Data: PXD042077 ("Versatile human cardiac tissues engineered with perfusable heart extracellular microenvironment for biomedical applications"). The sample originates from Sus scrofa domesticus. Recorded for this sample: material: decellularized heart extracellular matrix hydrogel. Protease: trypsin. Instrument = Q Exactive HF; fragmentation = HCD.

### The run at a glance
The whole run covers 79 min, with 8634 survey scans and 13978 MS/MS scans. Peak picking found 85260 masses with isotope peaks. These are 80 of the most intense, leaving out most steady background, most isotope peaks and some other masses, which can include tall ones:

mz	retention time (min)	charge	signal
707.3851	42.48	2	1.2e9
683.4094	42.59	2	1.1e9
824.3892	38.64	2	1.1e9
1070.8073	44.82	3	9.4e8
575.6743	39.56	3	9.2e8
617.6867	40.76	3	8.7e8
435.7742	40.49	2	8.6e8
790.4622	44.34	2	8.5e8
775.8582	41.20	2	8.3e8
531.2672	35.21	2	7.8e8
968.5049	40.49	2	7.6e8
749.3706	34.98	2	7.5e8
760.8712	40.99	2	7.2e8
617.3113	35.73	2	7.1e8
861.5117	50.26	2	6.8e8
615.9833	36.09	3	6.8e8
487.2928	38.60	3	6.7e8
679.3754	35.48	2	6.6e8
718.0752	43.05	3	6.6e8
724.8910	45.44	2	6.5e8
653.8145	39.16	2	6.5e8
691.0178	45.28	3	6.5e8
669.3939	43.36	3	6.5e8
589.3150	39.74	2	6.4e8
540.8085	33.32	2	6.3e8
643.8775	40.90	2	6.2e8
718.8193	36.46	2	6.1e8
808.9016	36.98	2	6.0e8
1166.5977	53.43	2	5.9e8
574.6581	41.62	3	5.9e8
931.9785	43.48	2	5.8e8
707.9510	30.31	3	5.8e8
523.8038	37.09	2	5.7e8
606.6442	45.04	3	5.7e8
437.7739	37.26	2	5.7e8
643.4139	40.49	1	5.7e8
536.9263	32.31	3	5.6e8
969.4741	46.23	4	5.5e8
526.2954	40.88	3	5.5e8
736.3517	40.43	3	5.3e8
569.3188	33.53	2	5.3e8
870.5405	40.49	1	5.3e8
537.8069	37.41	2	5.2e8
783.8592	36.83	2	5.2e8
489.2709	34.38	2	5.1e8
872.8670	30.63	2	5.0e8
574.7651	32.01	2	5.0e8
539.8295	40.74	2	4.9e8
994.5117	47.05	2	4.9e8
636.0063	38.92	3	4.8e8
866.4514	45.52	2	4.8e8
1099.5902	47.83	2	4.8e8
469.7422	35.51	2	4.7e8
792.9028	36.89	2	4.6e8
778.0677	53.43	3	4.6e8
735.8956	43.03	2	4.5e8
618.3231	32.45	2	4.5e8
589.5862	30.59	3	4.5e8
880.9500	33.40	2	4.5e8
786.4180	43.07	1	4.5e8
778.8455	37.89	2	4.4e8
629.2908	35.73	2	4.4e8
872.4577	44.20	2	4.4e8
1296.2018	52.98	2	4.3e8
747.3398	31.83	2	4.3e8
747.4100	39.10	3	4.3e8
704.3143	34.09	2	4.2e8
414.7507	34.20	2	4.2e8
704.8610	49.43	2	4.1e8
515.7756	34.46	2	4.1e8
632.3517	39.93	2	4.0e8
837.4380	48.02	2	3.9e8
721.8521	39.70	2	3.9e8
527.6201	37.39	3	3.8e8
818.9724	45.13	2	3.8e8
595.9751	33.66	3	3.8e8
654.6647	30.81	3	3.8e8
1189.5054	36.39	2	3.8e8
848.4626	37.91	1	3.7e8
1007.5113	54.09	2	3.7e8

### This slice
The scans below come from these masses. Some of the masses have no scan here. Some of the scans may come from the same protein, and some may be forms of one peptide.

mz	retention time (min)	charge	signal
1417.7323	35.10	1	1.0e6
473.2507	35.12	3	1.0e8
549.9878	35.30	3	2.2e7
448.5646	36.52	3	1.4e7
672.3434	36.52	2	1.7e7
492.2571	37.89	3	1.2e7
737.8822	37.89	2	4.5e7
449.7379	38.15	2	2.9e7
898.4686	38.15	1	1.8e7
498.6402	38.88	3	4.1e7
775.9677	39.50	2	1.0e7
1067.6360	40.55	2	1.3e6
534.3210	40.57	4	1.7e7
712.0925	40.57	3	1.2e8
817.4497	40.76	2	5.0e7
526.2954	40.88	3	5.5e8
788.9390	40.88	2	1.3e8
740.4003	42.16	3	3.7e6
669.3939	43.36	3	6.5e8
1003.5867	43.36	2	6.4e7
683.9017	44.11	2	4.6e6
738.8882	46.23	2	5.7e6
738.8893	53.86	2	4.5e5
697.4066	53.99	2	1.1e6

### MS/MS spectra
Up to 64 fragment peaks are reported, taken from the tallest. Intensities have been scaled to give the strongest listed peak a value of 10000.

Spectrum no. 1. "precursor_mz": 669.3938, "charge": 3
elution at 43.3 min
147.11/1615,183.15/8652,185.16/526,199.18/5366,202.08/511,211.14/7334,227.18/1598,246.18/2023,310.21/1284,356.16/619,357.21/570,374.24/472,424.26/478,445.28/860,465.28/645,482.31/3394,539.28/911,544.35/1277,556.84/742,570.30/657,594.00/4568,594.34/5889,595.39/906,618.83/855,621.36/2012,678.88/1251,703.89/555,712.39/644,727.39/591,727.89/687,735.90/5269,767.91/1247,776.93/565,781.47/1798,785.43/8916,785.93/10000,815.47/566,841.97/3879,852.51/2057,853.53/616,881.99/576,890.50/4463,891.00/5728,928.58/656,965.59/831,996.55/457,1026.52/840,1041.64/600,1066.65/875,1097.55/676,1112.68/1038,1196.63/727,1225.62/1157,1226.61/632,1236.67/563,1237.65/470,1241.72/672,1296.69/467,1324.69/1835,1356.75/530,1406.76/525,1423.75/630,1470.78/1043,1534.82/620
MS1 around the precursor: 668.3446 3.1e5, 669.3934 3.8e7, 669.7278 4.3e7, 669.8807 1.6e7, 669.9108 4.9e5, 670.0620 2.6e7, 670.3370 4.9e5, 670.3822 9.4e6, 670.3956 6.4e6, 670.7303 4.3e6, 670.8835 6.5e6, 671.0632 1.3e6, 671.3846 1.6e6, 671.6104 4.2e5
Top hit: LLPLVNDEALIRDVAQVK
Match confidence: 0.99
Also possible: n/a
From: Alpha-1,4 glucan phosphorylase (A0A4X1V5I1)
Matched peaks:
147.11	y1
199.18	a2
227.18	b2
246.18	y2
310.21	int PLV
357.21	y3-NH3
374.24	y3
424.26	int PLVN
445.28	y4
539.28	int PLVND
544.35	y5
556.84	y10^2
594.00	y16^3
594.34	y16^3 isotope
621.36	y11^2
678.88	y12^2
727.39	y13-NH3^2
735.90	y13^2
776.93	y14-NH3^2
785.43	y14^2
785.93	y14^2 isotope
815.47	y7
841.97	y15^2
881.99	y16-NH3^2
890.50	y16^2
891.00	y16^2 isotope
1041.64	y9
1112.68	y10
1241.72	y11
1356.75	y12
1470.78	y13
Likely also present: NSATLAWLPPLR (2+, m/z 669.88): b2 202.08, y4 482.31, y5 595.39, y6 781.47, y7 852.51, y8 965.59, y9 1066.65

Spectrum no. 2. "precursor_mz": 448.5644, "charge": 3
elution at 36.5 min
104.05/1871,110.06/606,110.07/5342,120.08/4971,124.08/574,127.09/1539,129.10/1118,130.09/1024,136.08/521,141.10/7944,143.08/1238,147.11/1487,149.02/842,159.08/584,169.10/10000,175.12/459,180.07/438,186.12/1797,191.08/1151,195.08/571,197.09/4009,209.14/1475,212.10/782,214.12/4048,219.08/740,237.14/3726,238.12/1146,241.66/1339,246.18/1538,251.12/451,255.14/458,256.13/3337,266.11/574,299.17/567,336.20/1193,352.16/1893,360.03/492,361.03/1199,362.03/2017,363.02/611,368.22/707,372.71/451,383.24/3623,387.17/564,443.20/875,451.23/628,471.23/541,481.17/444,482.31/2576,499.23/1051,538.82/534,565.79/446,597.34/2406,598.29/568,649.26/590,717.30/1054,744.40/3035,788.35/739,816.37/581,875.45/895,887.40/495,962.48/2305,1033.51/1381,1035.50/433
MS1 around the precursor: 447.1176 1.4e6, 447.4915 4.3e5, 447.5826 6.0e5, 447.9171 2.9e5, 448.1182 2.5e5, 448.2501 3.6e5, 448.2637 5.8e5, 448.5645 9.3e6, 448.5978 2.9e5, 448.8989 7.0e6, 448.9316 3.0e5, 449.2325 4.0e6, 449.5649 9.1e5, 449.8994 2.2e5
Top hit: VNPASMFDVHVK
Match confidence: 0.99
Also possible: n/a
From: Alpha-1,4 glucan phosphorylase (A0A4X1V5I1)
Matched peaks:
104.05	imm(M)
110.07	imm(H)
120.08	imm(F)
129.10	y1-H2O
130.09	y1-NH3
141.10	int PA-CO
147.11	y1
159.08	int AS
169.10	int PA
186.12	a2
191.08	int SM-CO
197.09	b2-NH3
209.14	int VH-CO
212.10	int NP
214.12	b2
219.08	int SM
237.14	int VH
238.12	int PAS-H2O
241.66	y4^2
246.18	y2
256.13	int PAS
299.17	y5^2
336.20	int VHV
352.16	int DVH
372.71	y6^2
383.24	y3
387.17	int PASM
451.23	b5-H2O
481.17	int SMFD
482.31	y4
499.23	int FDVH
565.79	y10^2
597.34	y5
649.26	int PASMFD
744.40	y6
875.45	y7
962.48	y8
1033.51	y9

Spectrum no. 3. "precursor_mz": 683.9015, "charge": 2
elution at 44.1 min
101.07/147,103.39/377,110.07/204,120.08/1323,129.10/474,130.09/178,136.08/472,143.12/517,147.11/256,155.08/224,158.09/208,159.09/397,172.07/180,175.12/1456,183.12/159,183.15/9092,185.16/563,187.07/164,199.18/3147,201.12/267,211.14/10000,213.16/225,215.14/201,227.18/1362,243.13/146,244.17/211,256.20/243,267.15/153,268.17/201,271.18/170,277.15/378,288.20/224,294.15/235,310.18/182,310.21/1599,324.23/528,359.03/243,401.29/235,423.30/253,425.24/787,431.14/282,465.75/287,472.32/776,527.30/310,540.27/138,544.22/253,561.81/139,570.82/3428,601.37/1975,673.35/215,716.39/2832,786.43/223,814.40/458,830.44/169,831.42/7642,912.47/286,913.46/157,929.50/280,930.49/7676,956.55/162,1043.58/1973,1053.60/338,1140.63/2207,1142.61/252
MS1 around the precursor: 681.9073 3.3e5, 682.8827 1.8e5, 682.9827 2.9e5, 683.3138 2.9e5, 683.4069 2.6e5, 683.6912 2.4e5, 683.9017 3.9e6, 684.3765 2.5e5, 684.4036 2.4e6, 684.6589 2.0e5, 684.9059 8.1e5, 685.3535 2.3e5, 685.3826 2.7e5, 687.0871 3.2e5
Against scan 1, this peptide measures about 639.37 Da lighter. Recurring here: that scan's b2. Moved by the same mass, divided by the ion's charge: that scan's y13 to 831.42 (y7 here), y14^2 to 465.75 (y8^2 here), y16^2 to 570.82 (y10^2 here).
Top hit: LLPLVN(+0.98)DEALIR
Match confidence: 0.99
Also possible: n/a
From: Alpha-1,4 glucan phosphorylase (A0A4X1V5I1)
Matched peaks:
158.09	y1-NH3
175.12	y1
183.15	int LP-CO
185.16	int LV-CO
199.18	a2
211.14	int LP
213.16	int LV
227.18	b2
271.18	y2-NH3
288.20	y2
310.21	int PLV
324.23	b3
401.29	y3
423.30	int LPLV
425.24	int PLVN(+0.98)
431.14	int N(+0.98)DEA
465.75	y8^2
472.32	y4
540.27	int PLVN(+0.98)D
561.81	y10-H2O^2
570.82	y10^2
601.37	y5
716.39	y6
814.40	y7-NH3
831.42	y7
912.47	y8-H2O
913.46	y8-NH3
930.49	y8
1043.58	y9
1140.63	y10

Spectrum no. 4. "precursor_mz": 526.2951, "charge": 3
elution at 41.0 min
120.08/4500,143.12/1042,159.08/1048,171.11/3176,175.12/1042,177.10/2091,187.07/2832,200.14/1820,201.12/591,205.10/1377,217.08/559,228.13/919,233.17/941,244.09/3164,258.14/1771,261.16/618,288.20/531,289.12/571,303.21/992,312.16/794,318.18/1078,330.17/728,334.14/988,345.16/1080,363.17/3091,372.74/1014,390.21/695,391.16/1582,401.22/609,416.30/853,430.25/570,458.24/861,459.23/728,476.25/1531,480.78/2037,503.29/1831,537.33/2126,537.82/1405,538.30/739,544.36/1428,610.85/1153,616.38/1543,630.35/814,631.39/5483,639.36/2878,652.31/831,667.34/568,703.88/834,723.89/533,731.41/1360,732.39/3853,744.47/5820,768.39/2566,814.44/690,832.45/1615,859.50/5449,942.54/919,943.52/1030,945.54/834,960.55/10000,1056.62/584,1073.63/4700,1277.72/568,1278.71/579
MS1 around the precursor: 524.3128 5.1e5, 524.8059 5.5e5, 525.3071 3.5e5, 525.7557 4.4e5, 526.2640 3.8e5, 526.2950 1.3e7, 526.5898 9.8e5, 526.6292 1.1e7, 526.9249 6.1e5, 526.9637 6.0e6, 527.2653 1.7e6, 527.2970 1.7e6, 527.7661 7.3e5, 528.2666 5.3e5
Top hit: IGEGFLTDLSQLRK
Match confidence: 0.99
Also possible: n/a
From: Alpha-1,4 glucan phosphorylase (A0A4X1V5I1)
Matched peaks:
120.08	imm(F)
143.12	a2
159.08	int GE-CO
171.11	b2
177.10	int GF-CO
187.07	int GE
200.14	y3-NH3^2
201.12	int LS
205.10	int GF
217.08	int TD
233.17	int FL-CO
244.09	int GEG
261.16	int FL
303.21	y2
312.16	int LTD-H2O
318.18	int GFL
330.17	int LTD
334.14	int EGF
372.74	y6^2
391.16	int GEGF
430.25	y7^2
480.78	y8^2
544.36	y4
610.85	y10^2
630.35	y11-H2O^2
631.39	y5
639.36	y11^2
703.88	y12^2
732.39	y13^2
744.47	y6
859.50	y7
942.54	y8-H2O
943.52	y8-NH3
960.55	y8
1073.63	y9
1277.72	y11

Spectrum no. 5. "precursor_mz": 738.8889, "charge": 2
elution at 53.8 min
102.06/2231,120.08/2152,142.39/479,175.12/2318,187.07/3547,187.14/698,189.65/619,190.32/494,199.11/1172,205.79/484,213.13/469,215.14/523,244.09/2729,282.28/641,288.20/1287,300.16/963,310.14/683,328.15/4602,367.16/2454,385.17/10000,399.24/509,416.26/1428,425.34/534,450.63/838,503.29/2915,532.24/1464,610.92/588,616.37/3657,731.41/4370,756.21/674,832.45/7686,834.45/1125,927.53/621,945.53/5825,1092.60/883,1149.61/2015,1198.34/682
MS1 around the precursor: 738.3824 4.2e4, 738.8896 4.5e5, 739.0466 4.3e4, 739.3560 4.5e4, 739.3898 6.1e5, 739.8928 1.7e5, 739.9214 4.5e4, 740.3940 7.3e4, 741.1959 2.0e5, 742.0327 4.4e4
Top hit: (+27.99)-IGEGFLTDLSQLR
Match confidence: 0.90
Also possible: n/a
From: Alpha-1,4 glucan phosphorylase (A0A4X1V5I1)
Matched peaks:
102.06	imm(E)
120.08	imm(F)
175.12	y1
187.07	int GE
199.11	b2
244.09	int GEG
288.20	y2
300.16	a3
310.14	b3-H2O
328.15	b3
367.16	b4-H2O
385.17	b4
399.24	y3-NH3
416.26	y3
503.29	y4
532.24	b5
616.37	y5
731.41	y6
832.45	y7
927.53	y8-H2O
945.53	y8
1092.60	y9
1149.61	y10

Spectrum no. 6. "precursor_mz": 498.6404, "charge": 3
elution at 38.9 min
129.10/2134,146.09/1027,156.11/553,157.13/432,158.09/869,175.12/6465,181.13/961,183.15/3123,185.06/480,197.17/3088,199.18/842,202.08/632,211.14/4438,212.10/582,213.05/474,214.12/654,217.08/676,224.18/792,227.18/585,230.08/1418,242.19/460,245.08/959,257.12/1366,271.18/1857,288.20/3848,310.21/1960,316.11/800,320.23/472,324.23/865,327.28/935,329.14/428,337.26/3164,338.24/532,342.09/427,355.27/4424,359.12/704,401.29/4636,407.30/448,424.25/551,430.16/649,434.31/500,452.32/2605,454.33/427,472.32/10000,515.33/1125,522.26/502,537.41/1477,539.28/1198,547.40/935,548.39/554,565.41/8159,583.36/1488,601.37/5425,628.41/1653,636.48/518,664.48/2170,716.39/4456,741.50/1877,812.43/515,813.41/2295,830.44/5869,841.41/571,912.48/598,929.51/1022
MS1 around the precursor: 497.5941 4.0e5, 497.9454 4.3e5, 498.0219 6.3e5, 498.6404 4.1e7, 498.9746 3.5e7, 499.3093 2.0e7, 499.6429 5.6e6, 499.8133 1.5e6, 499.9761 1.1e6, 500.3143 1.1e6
Compared with scan 3, this peptide measures about 127.11 Da heavier. The peaks in common include scan 3's y1, y2, y3, y4, y5 and y6.
Top hit: KLLPLVNDEALIR
Match confidence: 0.99
Also possible: n/a
From: Alpha-1,4 glucan phosphorylase (A0A4X1V5I1)
Matched peaks:
158.09	y1-NH3
175.12	y1
183.15	int LP-CO
199.18	int LL-CO
202.08	int ND-CO
211.14	int LP
214.12	int VN
217.08	int DE-CO
224.18	b2-H2O
227.18	int LL
230.08	int ND
242.19	b2
245.08	int DE
271.18	y2-NH3
288.20	y2
310.21	int PLV
316.11	int DEA
324.23	b6-NH3^2
327.28	a3
329.14	int VND
337.26	b3-H2O
338.24	b3-NH3
355.27	b3
359.12	int NDE
401.29	y3
424.25	int PLVN
430.16	int NDEA
434.31	b4-H2O
452.32	b4
472.32	y4
537.41	a5
539.28	int PLVND
547.40	b5-H2O
565.41	b5
583.36	y5-H2O
601.37	y5
636.48	a6
664.48	b6
716.39	y6
812.43	y7-H2O
813.41	y7-NH3
830.44	y7
912.48	y8-NH3
929.51	y8

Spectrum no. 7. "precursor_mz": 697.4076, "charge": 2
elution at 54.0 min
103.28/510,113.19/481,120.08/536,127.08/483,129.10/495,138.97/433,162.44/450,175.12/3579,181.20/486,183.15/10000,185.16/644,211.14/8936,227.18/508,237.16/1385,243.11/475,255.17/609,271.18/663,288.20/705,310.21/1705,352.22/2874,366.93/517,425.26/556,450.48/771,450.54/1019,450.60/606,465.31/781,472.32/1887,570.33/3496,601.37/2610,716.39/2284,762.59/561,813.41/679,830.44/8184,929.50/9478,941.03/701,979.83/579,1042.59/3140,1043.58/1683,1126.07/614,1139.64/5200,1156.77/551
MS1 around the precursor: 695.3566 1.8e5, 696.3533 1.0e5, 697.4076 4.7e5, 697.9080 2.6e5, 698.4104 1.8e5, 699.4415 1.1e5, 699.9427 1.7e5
Compared with scan 3, the neutral mass is about 27.01 Da heavier. Shared peaks include that scan's y1, y2, y4, y5 and y6.
Top hit: (+27.99)-LLPLVNDEALIR
Match confidence: 0.90
Also possible: n/a
From: Alpha-1,4 glucan phosphorylase (A0A4X1V5I1)
Matched peaks:
175.12	y1
183.15	int LP-CO
211.14	int LP
227.18	a2
237.16	b2-H2O
255.17	b2
271.18	y2-NH3
288.20	y2
310.21	int PLV
352.22	b3
465.31	b4
472.32	y4
570.33	y10^2
601.37	y5
716.39	y6
813.41	y7-NH3
830.44	y7
929.50	y8
1042.59	y9
1139.64	y10

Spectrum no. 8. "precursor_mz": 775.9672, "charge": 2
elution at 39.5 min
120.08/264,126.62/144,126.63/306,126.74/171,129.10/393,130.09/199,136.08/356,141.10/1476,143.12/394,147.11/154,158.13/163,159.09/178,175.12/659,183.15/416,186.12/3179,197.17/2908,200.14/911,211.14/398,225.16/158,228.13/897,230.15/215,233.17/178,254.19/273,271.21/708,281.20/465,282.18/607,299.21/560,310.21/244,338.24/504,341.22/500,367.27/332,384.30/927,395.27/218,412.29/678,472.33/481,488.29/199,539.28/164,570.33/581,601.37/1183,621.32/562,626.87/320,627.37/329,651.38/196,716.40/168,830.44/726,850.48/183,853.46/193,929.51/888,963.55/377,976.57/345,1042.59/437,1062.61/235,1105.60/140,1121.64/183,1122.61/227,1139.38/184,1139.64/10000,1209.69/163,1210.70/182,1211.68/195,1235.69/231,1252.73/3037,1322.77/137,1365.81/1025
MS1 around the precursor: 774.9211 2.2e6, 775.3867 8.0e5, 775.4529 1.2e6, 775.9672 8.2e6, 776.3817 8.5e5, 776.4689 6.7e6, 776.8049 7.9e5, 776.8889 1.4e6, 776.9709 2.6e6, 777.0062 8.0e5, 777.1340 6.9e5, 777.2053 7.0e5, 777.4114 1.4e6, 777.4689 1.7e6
Relative to scan 6, this peptide measures about 57.02 Da heavier. The peaks in common include that scan's y1, y4, y5, y6, y7 and y8. Shifted by that mass: that scan's b2 to 299.21, b3 to 412.29.
Top hit: (+57.02)-KLLPLVNDEALIR
Match confidence: 0.85
Also possible: something unlisted, probability 0.15
From: Alpha-1,4 glucan phosphorylase (A0A4X1V5I1)
Matched peaks:
158.13	a1
175.12	y1
183.15	int LP-CO
186.12	b1
211.14	int LP
271.21	a2
281.20	b2-H2O
282.18	b2-NH3
299.21	b2
310.21	int PLV
384.30	a3
395.27	b3-NH3
412.29	b3
472.33	y4
539.28	int PLVND
570.33	y10^2
601.37	y5
626.87	y11^2
627.37	y11^2 isotope
716.40	y6
830.44	y7
929.51	y8
1042.59	y9
1121.64	y10-H2O
1122.61	y10-NH3
1139.64	y10
1235.69	y11-NH3
1252.73	y11
1365.81	y12

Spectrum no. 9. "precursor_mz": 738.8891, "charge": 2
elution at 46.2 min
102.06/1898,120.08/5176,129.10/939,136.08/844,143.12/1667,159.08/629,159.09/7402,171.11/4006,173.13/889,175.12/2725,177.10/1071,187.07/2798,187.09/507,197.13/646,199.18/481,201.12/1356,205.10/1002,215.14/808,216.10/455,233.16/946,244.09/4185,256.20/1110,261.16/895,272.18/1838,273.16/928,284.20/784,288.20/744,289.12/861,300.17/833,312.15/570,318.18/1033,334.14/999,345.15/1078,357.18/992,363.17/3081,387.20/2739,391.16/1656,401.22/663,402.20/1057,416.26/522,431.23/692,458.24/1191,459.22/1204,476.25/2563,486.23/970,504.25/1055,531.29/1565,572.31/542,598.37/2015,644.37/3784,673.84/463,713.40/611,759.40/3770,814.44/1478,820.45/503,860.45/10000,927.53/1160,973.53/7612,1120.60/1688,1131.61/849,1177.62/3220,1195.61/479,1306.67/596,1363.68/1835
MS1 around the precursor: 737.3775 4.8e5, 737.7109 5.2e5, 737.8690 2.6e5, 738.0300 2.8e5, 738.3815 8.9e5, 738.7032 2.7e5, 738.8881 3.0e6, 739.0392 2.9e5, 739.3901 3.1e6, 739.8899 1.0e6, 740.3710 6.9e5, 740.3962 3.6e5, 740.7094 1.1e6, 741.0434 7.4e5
The same precursor as scan 5, but 8 min earlier. A modification may sit on another residue here, which would move the fragments between the two sites. Recurring here: scan 5's y1, y2 and y3.
Top hit: IGEGFLTDLS(+27.99)QLR
Match confidence: 0.90
Also possible: n/a
From: Alpha-1,4 glucan phosphorylase (A0A4X1V5I1)
Matched peaks:
102.06	imm(E)
120.08	imm(F)
143.12	a2
159.08	int GE-CO
171.11	b2
175.12	y1
177.10	int GF-CO
187.07	int GE
197.13	int LT-H2O
205.10	int GF
215.14	int LT
216.10	int S(+27.99)Q-CO
233.16	int FL-CO
244.09	int S(+27.99)Q
261.16	int FL
288.20	y2
318.18	int GFL
334.14	int EGF
357.18	b4
391.16	int GEGF
416.26	y3
476.25	a5
486.23	b5-H2O
504.25	b5
531.29	y4
644.37	y5
759.40	y6
860.45	y7
973.53	y8
1120.60	y9
1177.62	y10
1306.67	y11
1363.68	y12

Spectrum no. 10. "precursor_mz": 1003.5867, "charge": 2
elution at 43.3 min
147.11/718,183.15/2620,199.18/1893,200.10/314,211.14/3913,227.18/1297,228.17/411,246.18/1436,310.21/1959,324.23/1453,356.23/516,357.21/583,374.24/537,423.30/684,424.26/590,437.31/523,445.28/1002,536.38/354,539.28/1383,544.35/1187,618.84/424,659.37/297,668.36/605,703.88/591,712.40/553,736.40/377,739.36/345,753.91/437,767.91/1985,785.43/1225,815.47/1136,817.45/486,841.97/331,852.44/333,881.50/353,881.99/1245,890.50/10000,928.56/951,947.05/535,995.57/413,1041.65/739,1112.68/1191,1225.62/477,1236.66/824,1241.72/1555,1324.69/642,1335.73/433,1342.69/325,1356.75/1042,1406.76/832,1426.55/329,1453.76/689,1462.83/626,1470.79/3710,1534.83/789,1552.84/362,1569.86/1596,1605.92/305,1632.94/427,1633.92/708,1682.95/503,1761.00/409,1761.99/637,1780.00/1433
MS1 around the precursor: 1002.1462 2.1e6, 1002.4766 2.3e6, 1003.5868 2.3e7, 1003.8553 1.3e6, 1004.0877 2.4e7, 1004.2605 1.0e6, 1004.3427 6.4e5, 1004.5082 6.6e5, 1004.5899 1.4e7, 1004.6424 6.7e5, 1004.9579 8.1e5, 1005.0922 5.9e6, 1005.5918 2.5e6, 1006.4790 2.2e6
The same neutral mass as scan 1, in a different charge state and at about the same time. Shared peaks include that scan's y9, y10, y11, y12, y13, y14^2, y15^2 and y16^2.
Top hit: LLPLVNDEALIRDVAQVK
Match confidence: 0.99
Also possible: n/a
From: Alpha-1,4 glucan phosphorylase (A0A4X1V5I1)
Matched peaks:
147.11	y1
183.15	int LP-CO
199.18	a2
200.10	int AQ
211.14	int LP
227.18	b2
228.17	y2-H2O
246.18	y2
310.21	int PLV
324.23	b3
356.23	y3-H2O
357.21	y3-NH3
374.24	y3
423.30	int LPLV
424.26	int PLVN
437.31	b4
445.28	y4
536.38	b5
539.28	int PLVND
544.35	y5
659.37	y6
785.43	y14^2
815.47	y7
841.97	y15^2
881.50	y16-H2O^2
881.99	y16-NH3^2
890.50	y16^2
928.56	y8
947.05	y17^2
1041.65	y9
1112.68	y10
1241.72	y11
1356.75	y12
1453.76	y13-NH3
1462.83	b13
1470.79	y13
1552.84	y14-NH3
1569.86	y14
1632.94	b15
1682.95	y15
1761.00	b16
1761.99	y16-H2O
1780.00	y16

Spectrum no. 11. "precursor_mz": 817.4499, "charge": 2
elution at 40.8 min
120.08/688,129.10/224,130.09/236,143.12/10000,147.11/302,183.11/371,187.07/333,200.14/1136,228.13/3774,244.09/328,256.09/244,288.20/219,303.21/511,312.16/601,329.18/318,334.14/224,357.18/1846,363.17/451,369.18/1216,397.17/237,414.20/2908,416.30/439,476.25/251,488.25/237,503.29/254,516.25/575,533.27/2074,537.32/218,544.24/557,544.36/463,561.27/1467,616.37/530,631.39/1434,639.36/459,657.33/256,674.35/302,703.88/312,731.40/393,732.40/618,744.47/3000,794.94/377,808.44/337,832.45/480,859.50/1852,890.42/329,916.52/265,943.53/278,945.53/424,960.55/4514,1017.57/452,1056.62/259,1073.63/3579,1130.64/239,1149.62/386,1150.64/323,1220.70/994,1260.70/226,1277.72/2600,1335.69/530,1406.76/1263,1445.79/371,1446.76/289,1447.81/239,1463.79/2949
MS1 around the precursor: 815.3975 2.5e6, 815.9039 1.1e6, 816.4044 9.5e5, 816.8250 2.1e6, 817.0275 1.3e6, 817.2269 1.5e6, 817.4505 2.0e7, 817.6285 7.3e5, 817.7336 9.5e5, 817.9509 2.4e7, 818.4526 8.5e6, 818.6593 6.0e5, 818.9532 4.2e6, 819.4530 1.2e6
Relative to scan 4, the neutral mass is about 57.02 Da heavier. Shared peaks include scan 4's y6, y7, y8, y9, y11, y11^2, y12^2 and y13^2. Shifted by that mass: that scan's b2 to 228.13.
Top hit: (+57.02)-IGEGFLTDLSQLRK
Match confidence: 0.60
Also possible: something unlisted, probability 0.40
From: Alpha-1,4 glucan phosphorylase (A0A4X1V5I1), if the peptide is right
Matched peaks:
120.08	imm(F)
129.10	y1-H2O
130.09	y1-NH3
143.12	a1
147.11	y1
187.07	int GE
200.14	a2
228.13	b2
244.09	int GEG
303.21	y2
329.18	a3
334.14	int EGF
357.18	b3
414.20	b4
416.30	y3
533.27	a5
537.32	y9^2
544.36	y4
561.27	b5
631.39	y5
639.36	y11^2
674.35	b6
703.88	y12^2
732.40	y13^2
744.47	y6
808.44	prec-H2O^2
859.50	y7
890.42	b8
960.55	y8
1073.63	y9
1220.70	y10
1260.70	y11-NH3
1277.72	y11
1406.76	y12
1445.79	y13-H2O
1446.76	y13-NH3
1463.79	y13

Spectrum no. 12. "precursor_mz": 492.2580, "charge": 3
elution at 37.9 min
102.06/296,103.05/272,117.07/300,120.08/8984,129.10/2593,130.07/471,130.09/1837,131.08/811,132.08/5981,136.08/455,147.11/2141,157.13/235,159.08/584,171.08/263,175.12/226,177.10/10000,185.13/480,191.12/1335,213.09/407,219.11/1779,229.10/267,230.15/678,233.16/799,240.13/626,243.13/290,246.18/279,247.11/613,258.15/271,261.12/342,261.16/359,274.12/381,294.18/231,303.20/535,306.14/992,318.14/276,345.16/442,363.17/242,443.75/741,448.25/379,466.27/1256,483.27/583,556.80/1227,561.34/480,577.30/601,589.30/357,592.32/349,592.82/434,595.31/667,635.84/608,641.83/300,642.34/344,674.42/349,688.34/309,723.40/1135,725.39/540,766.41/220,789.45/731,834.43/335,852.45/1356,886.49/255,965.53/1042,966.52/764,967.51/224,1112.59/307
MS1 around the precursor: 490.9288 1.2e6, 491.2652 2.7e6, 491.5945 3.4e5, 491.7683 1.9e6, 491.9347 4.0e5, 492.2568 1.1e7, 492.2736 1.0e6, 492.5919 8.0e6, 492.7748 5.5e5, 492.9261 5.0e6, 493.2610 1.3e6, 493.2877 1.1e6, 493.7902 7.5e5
Top hit: (+57.02)-FSAFLEKEYGVK
Match confidence: 0.90
Also possible: n/a
From: Alpha-1,4 glucan phosphorylase (A0A4X1V5I1)
Matched peaks:
102.06	imm(E)
120.08	imm(F)
129.10	y1-H2O
130.09	y1-NH3
131.08	int SA-CO
136.08	imm(Y)
147.11	y1
159.08	int SA
177.10	a1
191.12	int AF-CO
219.11	int AF
230.15	int EK-CO
233.16	int FL-CO
240.13	int EK-H2O
243.13	int LE
246.18	y2
258.15	int EK
261.16	int FL
274.12	b2-H2O
303.20	y3
306.14	int SAF
345.16	b3-H2O
363.17	b3
448.25	y4-H2O
466.27	y4
483.27	y8^2
556.80	y9^2
577.30	y5-H2O
592.32	y10^2
592.82	y10^2 isotope
595.31	y5
635.84	y11^2
723.40	y6
834.43	y7-H2O
852.45	y7
965.53	y8

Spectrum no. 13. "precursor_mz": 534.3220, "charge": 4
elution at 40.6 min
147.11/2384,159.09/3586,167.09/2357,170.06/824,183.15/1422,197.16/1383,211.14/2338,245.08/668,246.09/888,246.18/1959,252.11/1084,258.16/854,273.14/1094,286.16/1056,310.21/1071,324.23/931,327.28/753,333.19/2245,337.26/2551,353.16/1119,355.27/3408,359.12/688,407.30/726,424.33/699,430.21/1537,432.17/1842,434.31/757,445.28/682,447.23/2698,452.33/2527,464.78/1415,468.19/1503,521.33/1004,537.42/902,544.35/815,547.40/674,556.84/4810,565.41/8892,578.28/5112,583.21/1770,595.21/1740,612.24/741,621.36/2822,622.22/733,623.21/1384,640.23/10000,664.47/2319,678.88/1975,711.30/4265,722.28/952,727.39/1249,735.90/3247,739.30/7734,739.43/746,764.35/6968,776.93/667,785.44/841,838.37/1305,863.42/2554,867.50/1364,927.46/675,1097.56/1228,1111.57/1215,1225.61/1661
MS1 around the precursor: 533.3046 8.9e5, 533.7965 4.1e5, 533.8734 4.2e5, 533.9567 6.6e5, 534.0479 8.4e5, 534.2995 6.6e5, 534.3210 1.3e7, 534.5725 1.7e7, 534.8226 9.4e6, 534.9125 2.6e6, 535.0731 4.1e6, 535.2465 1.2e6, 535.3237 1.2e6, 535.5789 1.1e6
Against scan 1, the neutral mass is about 128.10 Da heavier. The peaks in common include scan 1's y2, y4, y5, y10^2, y11^2, y12^2, y13^2 and y14^2. Moved by the same mass: scan 1's b2 to 355.27 (b3 here).
Top hit: KLLPLVNDEALIRDVAQVK
Match confidence: 0.99
Also possible: n/a
From: Alpha-1,4 glucan phosphorylase (A0A4X1V5I1)
Matched peaks:
147.11	y1
246.18	y2
310.21	int PLV
324.23	b6-NH3^2
327.28	a3
337.26	b3-H2O
355.27	b3
359.12	int NDE
424.33	a4
434.31	b4-H2O
445.28	y4
452.33	b4
464.78	y8^2
521.33	y9^2
537.42	a5
544.35	y5
547.40	b5-H2O
556.84	y10^2
565.41	b5
621.36	y11^2
664.47	b6
678.88	y12^2
727.39	y13-NH3^2
735.90	y13^2
776.93	y14-NH3^2
785.44	y14^2

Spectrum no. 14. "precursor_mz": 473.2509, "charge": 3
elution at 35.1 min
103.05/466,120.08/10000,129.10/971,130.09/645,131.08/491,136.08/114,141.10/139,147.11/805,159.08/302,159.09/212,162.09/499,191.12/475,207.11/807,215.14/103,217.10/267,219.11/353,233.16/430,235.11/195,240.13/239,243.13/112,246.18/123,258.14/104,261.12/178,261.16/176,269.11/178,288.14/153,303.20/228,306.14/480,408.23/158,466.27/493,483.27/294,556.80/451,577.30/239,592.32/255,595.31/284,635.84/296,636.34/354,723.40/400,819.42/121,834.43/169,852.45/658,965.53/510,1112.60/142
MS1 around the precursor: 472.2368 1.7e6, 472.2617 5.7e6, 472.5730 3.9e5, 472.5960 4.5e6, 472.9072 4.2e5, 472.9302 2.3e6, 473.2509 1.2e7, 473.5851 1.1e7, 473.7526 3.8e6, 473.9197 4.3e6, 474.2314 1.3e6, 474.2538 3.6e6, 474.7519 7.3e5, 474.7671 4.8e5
Compared with scan 12, the neutral mass is about 57.02 Da lighter. The peaks in common include that scan's y5, y6, y7, y8, y8^2, y9^2, y10^2 and y11^2. Shifted by that mass: that scan's b3 to 306.14.
Top hit: FSAFLEKEYGVK
Match confidence: 0.99
Also possible: n/a
From: Alpha-1,4 glucan phosphorylase (A0A4X1V5I1)
Matched peaks:
120.08	imm(F)
129.10	y1-H2O
130.09	y1-NH3
131.08	int SA-CO
136.08	imm(Y)
147.11	y1
159.08	int SA
191.12	int AF-CO
207.11	a2
215.14	int LE-CO
217.10	b2-H2O
219.11	int AF
233.16	int FL-CO
235.11	b2
240.13	int EK-H2O
243.13	int LE
246.18	y2
258.14	int EK
261.16	int FL
288.14	b3-H2O
303.20	y3
306.14	b3
466.27	y4
483.27	y8^2
556.80	y9^2
577.30	y5-H2O
592.32	y10^2
595.31	y5
635.84	y11^2
636.34	y11^2 isotope
723.40	y6
834.43	y7-H2O
852.45	y7
965.53	y8
1112.60	y9

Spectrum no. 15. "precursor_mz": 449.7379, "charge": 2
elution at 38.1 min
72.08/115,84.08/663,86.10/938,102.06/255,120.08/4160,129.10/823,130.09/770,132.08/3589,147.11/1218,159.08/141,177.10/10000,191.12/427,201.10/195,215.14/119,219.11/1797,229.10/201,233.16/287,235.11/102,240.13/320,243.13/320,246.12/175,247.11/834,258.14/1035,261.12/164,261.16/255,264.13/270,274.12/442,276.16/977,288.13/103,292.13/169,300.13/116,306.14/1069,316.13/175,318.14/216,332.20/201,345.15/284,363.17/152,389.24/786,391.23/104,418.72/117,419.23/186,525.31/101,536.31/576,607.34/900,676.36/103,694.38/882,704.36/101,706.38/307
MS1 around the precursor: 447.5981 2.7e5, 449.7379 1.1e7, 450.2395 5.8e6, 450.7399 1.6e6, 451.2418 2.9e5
Compared with scan 12, this peptide measures about 576.29 Da lighter. The peaks in common include that scan's b3 and y1. Moved by the same mass: scan 12's y7 to 276.16 (y2 here), y8 to 389.24 (y3 here).
Top hit: (+57.02)-FSAFLEK
Match confidence: 0.90
Also possible: n/a
From: Alpha-1,4 glucan phosphorylase (A0A4X1V5I1)
Matched peaks:
84.08	imm(K-NH3)
86.10	imm(L/I)
102.06	imm(E)
120.08	imm(F)
129.10	y1-H2O
130.09	y1-NH3
147.11	y1
159.08	int SA
177.10	a1
191.12	int AF-CO
215.14	int LE-CO
219.11	int AF
233.16	int FL-CO
243.13	int LE
258.14	y2-H2O
261.16	int FL
264.13	a2
274.12	b2-H2O
276.16	y2
288.13	int SAF-H2O
292.13	b2
306.14	int SAF
332.20	int AFL
345.15	b3-H2O
363.17	b3
389.24	y3
419.23	int SAFL
536.31	y4
607.34	y5
676.36	y6-H2O
694.38	y6

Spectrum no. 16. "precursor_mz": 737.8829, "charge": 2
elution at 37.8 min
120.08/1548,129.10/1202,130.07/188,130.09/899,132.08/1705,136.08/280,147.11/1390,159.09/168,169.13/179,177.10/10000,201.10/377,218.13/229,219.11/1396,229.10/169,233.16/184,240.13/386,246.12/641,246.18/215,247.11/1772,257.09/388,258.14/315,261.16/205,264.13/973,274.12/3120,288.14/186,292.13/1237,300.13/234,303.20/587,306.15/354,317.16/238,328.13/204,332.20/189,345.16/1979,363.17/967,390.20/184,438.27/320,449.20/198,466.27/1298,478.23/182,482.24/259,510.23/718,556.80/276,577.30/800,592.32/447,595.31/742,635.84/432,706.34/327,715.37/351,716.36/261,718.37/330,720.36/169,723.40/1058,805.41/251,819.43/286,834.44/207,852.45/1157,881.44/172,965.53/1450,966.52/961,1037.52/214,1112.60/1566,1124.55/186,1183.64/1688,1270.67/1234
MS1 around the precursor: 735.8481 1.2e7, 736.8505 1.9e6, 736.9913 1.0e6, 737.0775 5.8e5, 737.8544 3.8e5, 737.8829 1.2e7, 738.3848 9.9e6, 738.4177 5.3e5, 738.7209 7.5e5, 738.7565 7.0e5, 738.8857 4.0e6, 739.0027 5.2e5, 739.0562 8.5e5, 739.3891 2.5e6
Same neutral mass as scan 12, at another charge and at about the same time. Recurring here: scan 12's y4, y5, y6, y7, y8, y9^2, y10^2 and y11^2.
Top hit: (+57.02)-FSAFLEKEYGVK
Match confidence: 0.85
Also possible: something unlisted, probability 0.15
From: Alpha-1,4 glucan phosphorylase (A0A4X1V5I1)
Matched peaks:
120.08	imm(F)
129.10	y1-H2O
130.09	y1-NH3
136.08	imm(Y)
147.11	y1
177.10	a1
219.11	int AF
233.16	int FL-CO
240.13	int EK-H2O
246.18	y2
258.14	int EK
261.16	int FL
264.13	a2
274.12	b2-H2O
288.14	int SAF-H2O
292.13	b2
303.20	y3
306.15	int SAF
332.20	int AFL
345.16	b3-H2O
363.17	b3
390.20	int FLE
449.20	int EYGV
466.27	y4
478.23	int KEYG
482.24	a4
510.23	b4
556.80	y9^2
577.30	y5-H2O
592.32	y10^2
595.31	y5
635.84	y11^2
723.40	y6
834.44	y7-H2O
852.45	y7
965.53	y8
1112.60	y9
1183.64	y10
1270.67	y11

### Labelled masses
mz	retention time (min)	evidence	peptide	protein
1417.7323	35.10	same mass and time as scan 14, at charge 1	FSAFLEKEYGVK	Alpha-1,4 glucan phosphorylase (A0A4X1V5I1)
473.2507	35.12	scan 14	FSAFLEKEYGVK	Alpha-1,4 glucan phosphorylase (A0A4X1V5I1)
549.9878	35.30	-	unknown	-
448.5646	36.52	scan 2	VNPASMFDVHVK	Alpha-1,4 glucan phosphorylase (A0A4X1V5I1)
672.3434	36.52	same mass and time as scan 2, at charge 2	VNPASMFDVHVK	Alpha-1,4 glucan phosphorylase (A0A4X1V5I1)
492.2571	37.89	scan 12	(+57.02)-FSAFLEKEYGVK	Alpha-1,4 glucan phosphorylase (A0A4X1V5I1)
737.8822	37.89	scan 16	(+57.02)-FSAFLEKEYGVK	Alpha-1,4 glucan phosphorylase (A0A4X1V5I1)
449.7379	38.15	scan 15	(+57.02)-FSAFLEK	Alpha-1,4 glucan phosphorylase (A0A4X1V5I1)
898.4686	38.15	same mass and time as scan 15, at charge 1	(+57.02)-FSAFLEK	Alpha-1,4 glucan phosphorylase (A0A4X1V5I1)
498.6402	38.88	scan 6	KLLPLVNDEALIR	Alpha-1,4 glucan phosphorylase (A0A4X1V5I1)
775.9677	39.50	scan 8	(+57.02)-KLLPLVNDEALIR	Alpha-1,4 glucan phosphorylase (A0A4X1V5I1)
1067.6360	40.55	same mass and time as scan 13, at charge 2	KLLPLVNDEALIRDVAQVK	Alpha-1,4 glucan phosphorylase (A0A4X1V5I1)
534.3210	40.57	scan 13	KLLPLVNDEALIRDVAQVK	Alpha-1,4 glucan phosphorylase (A0A4X1V5I1)
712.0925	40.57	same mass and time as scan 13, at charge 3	KLLPLVNDEALIRDVAQVK	Alpha-1,4 glucan phosphorylase (A0A4X1V5I1)
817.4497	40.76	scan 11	(+57.02)-IGEGFLTDLSQLRK (uncertain)	Alpha-1,4 glucan phosphorylase (A0A4X1V5I1), if the peptide is right
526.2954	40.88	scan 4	IGEGFLTDLSQLRK	Alpha-1,4 glucan phosphorylase (A0A4X1V5I1)
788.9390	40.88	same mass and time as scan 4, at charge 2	IGEGFLTDLSQLRK	Alpha-1,4 glucan phosphorylase (A0A4X1V5I1)
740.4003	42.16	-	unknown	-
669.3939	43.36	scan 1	LLPLVNDEALIRDVAQVK	Alpha-1,4 glucan phosphorylase (A0A4X1V5I1)
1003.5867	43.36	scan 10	LLPLVNDEALIRDVAQVK	Alpha-1,4 glucan phosphorylase (A0A4X1V5I1)
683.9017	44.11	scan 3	LLPLVN(+0.98)DEALIR	Alpha-1,4 glucan phosphorylase (A0A4X1V5I1)
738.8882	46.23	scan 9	IGEGFLTDLS(+27.99)QLR	Alpha-1,4 glucan phosphorylase (A0A4X1V5I1)
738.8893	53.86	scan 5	(+27.99)-IGEGFLTDLSQLR	Alpha-1,4 glucan phosphorylase (A0A4X1V5I1)
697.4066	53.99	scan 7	(+27.99)-LLPLVNDEALIR	Alpha-1,4 glucan phosphorylase (A0A4X1V5I1)

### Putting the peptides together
- Scans 1, 2, 3, 4, 5, 6, 7, 8, 9, 10, 12, 13, 14, 15 and 16: 9 peptides of Alpha-1,4 glucan phosphorylase (A0A4X1V5I1). These scans cover residues 508-539 and 546-569 of its 843 residues. Scan 11 may belong here too.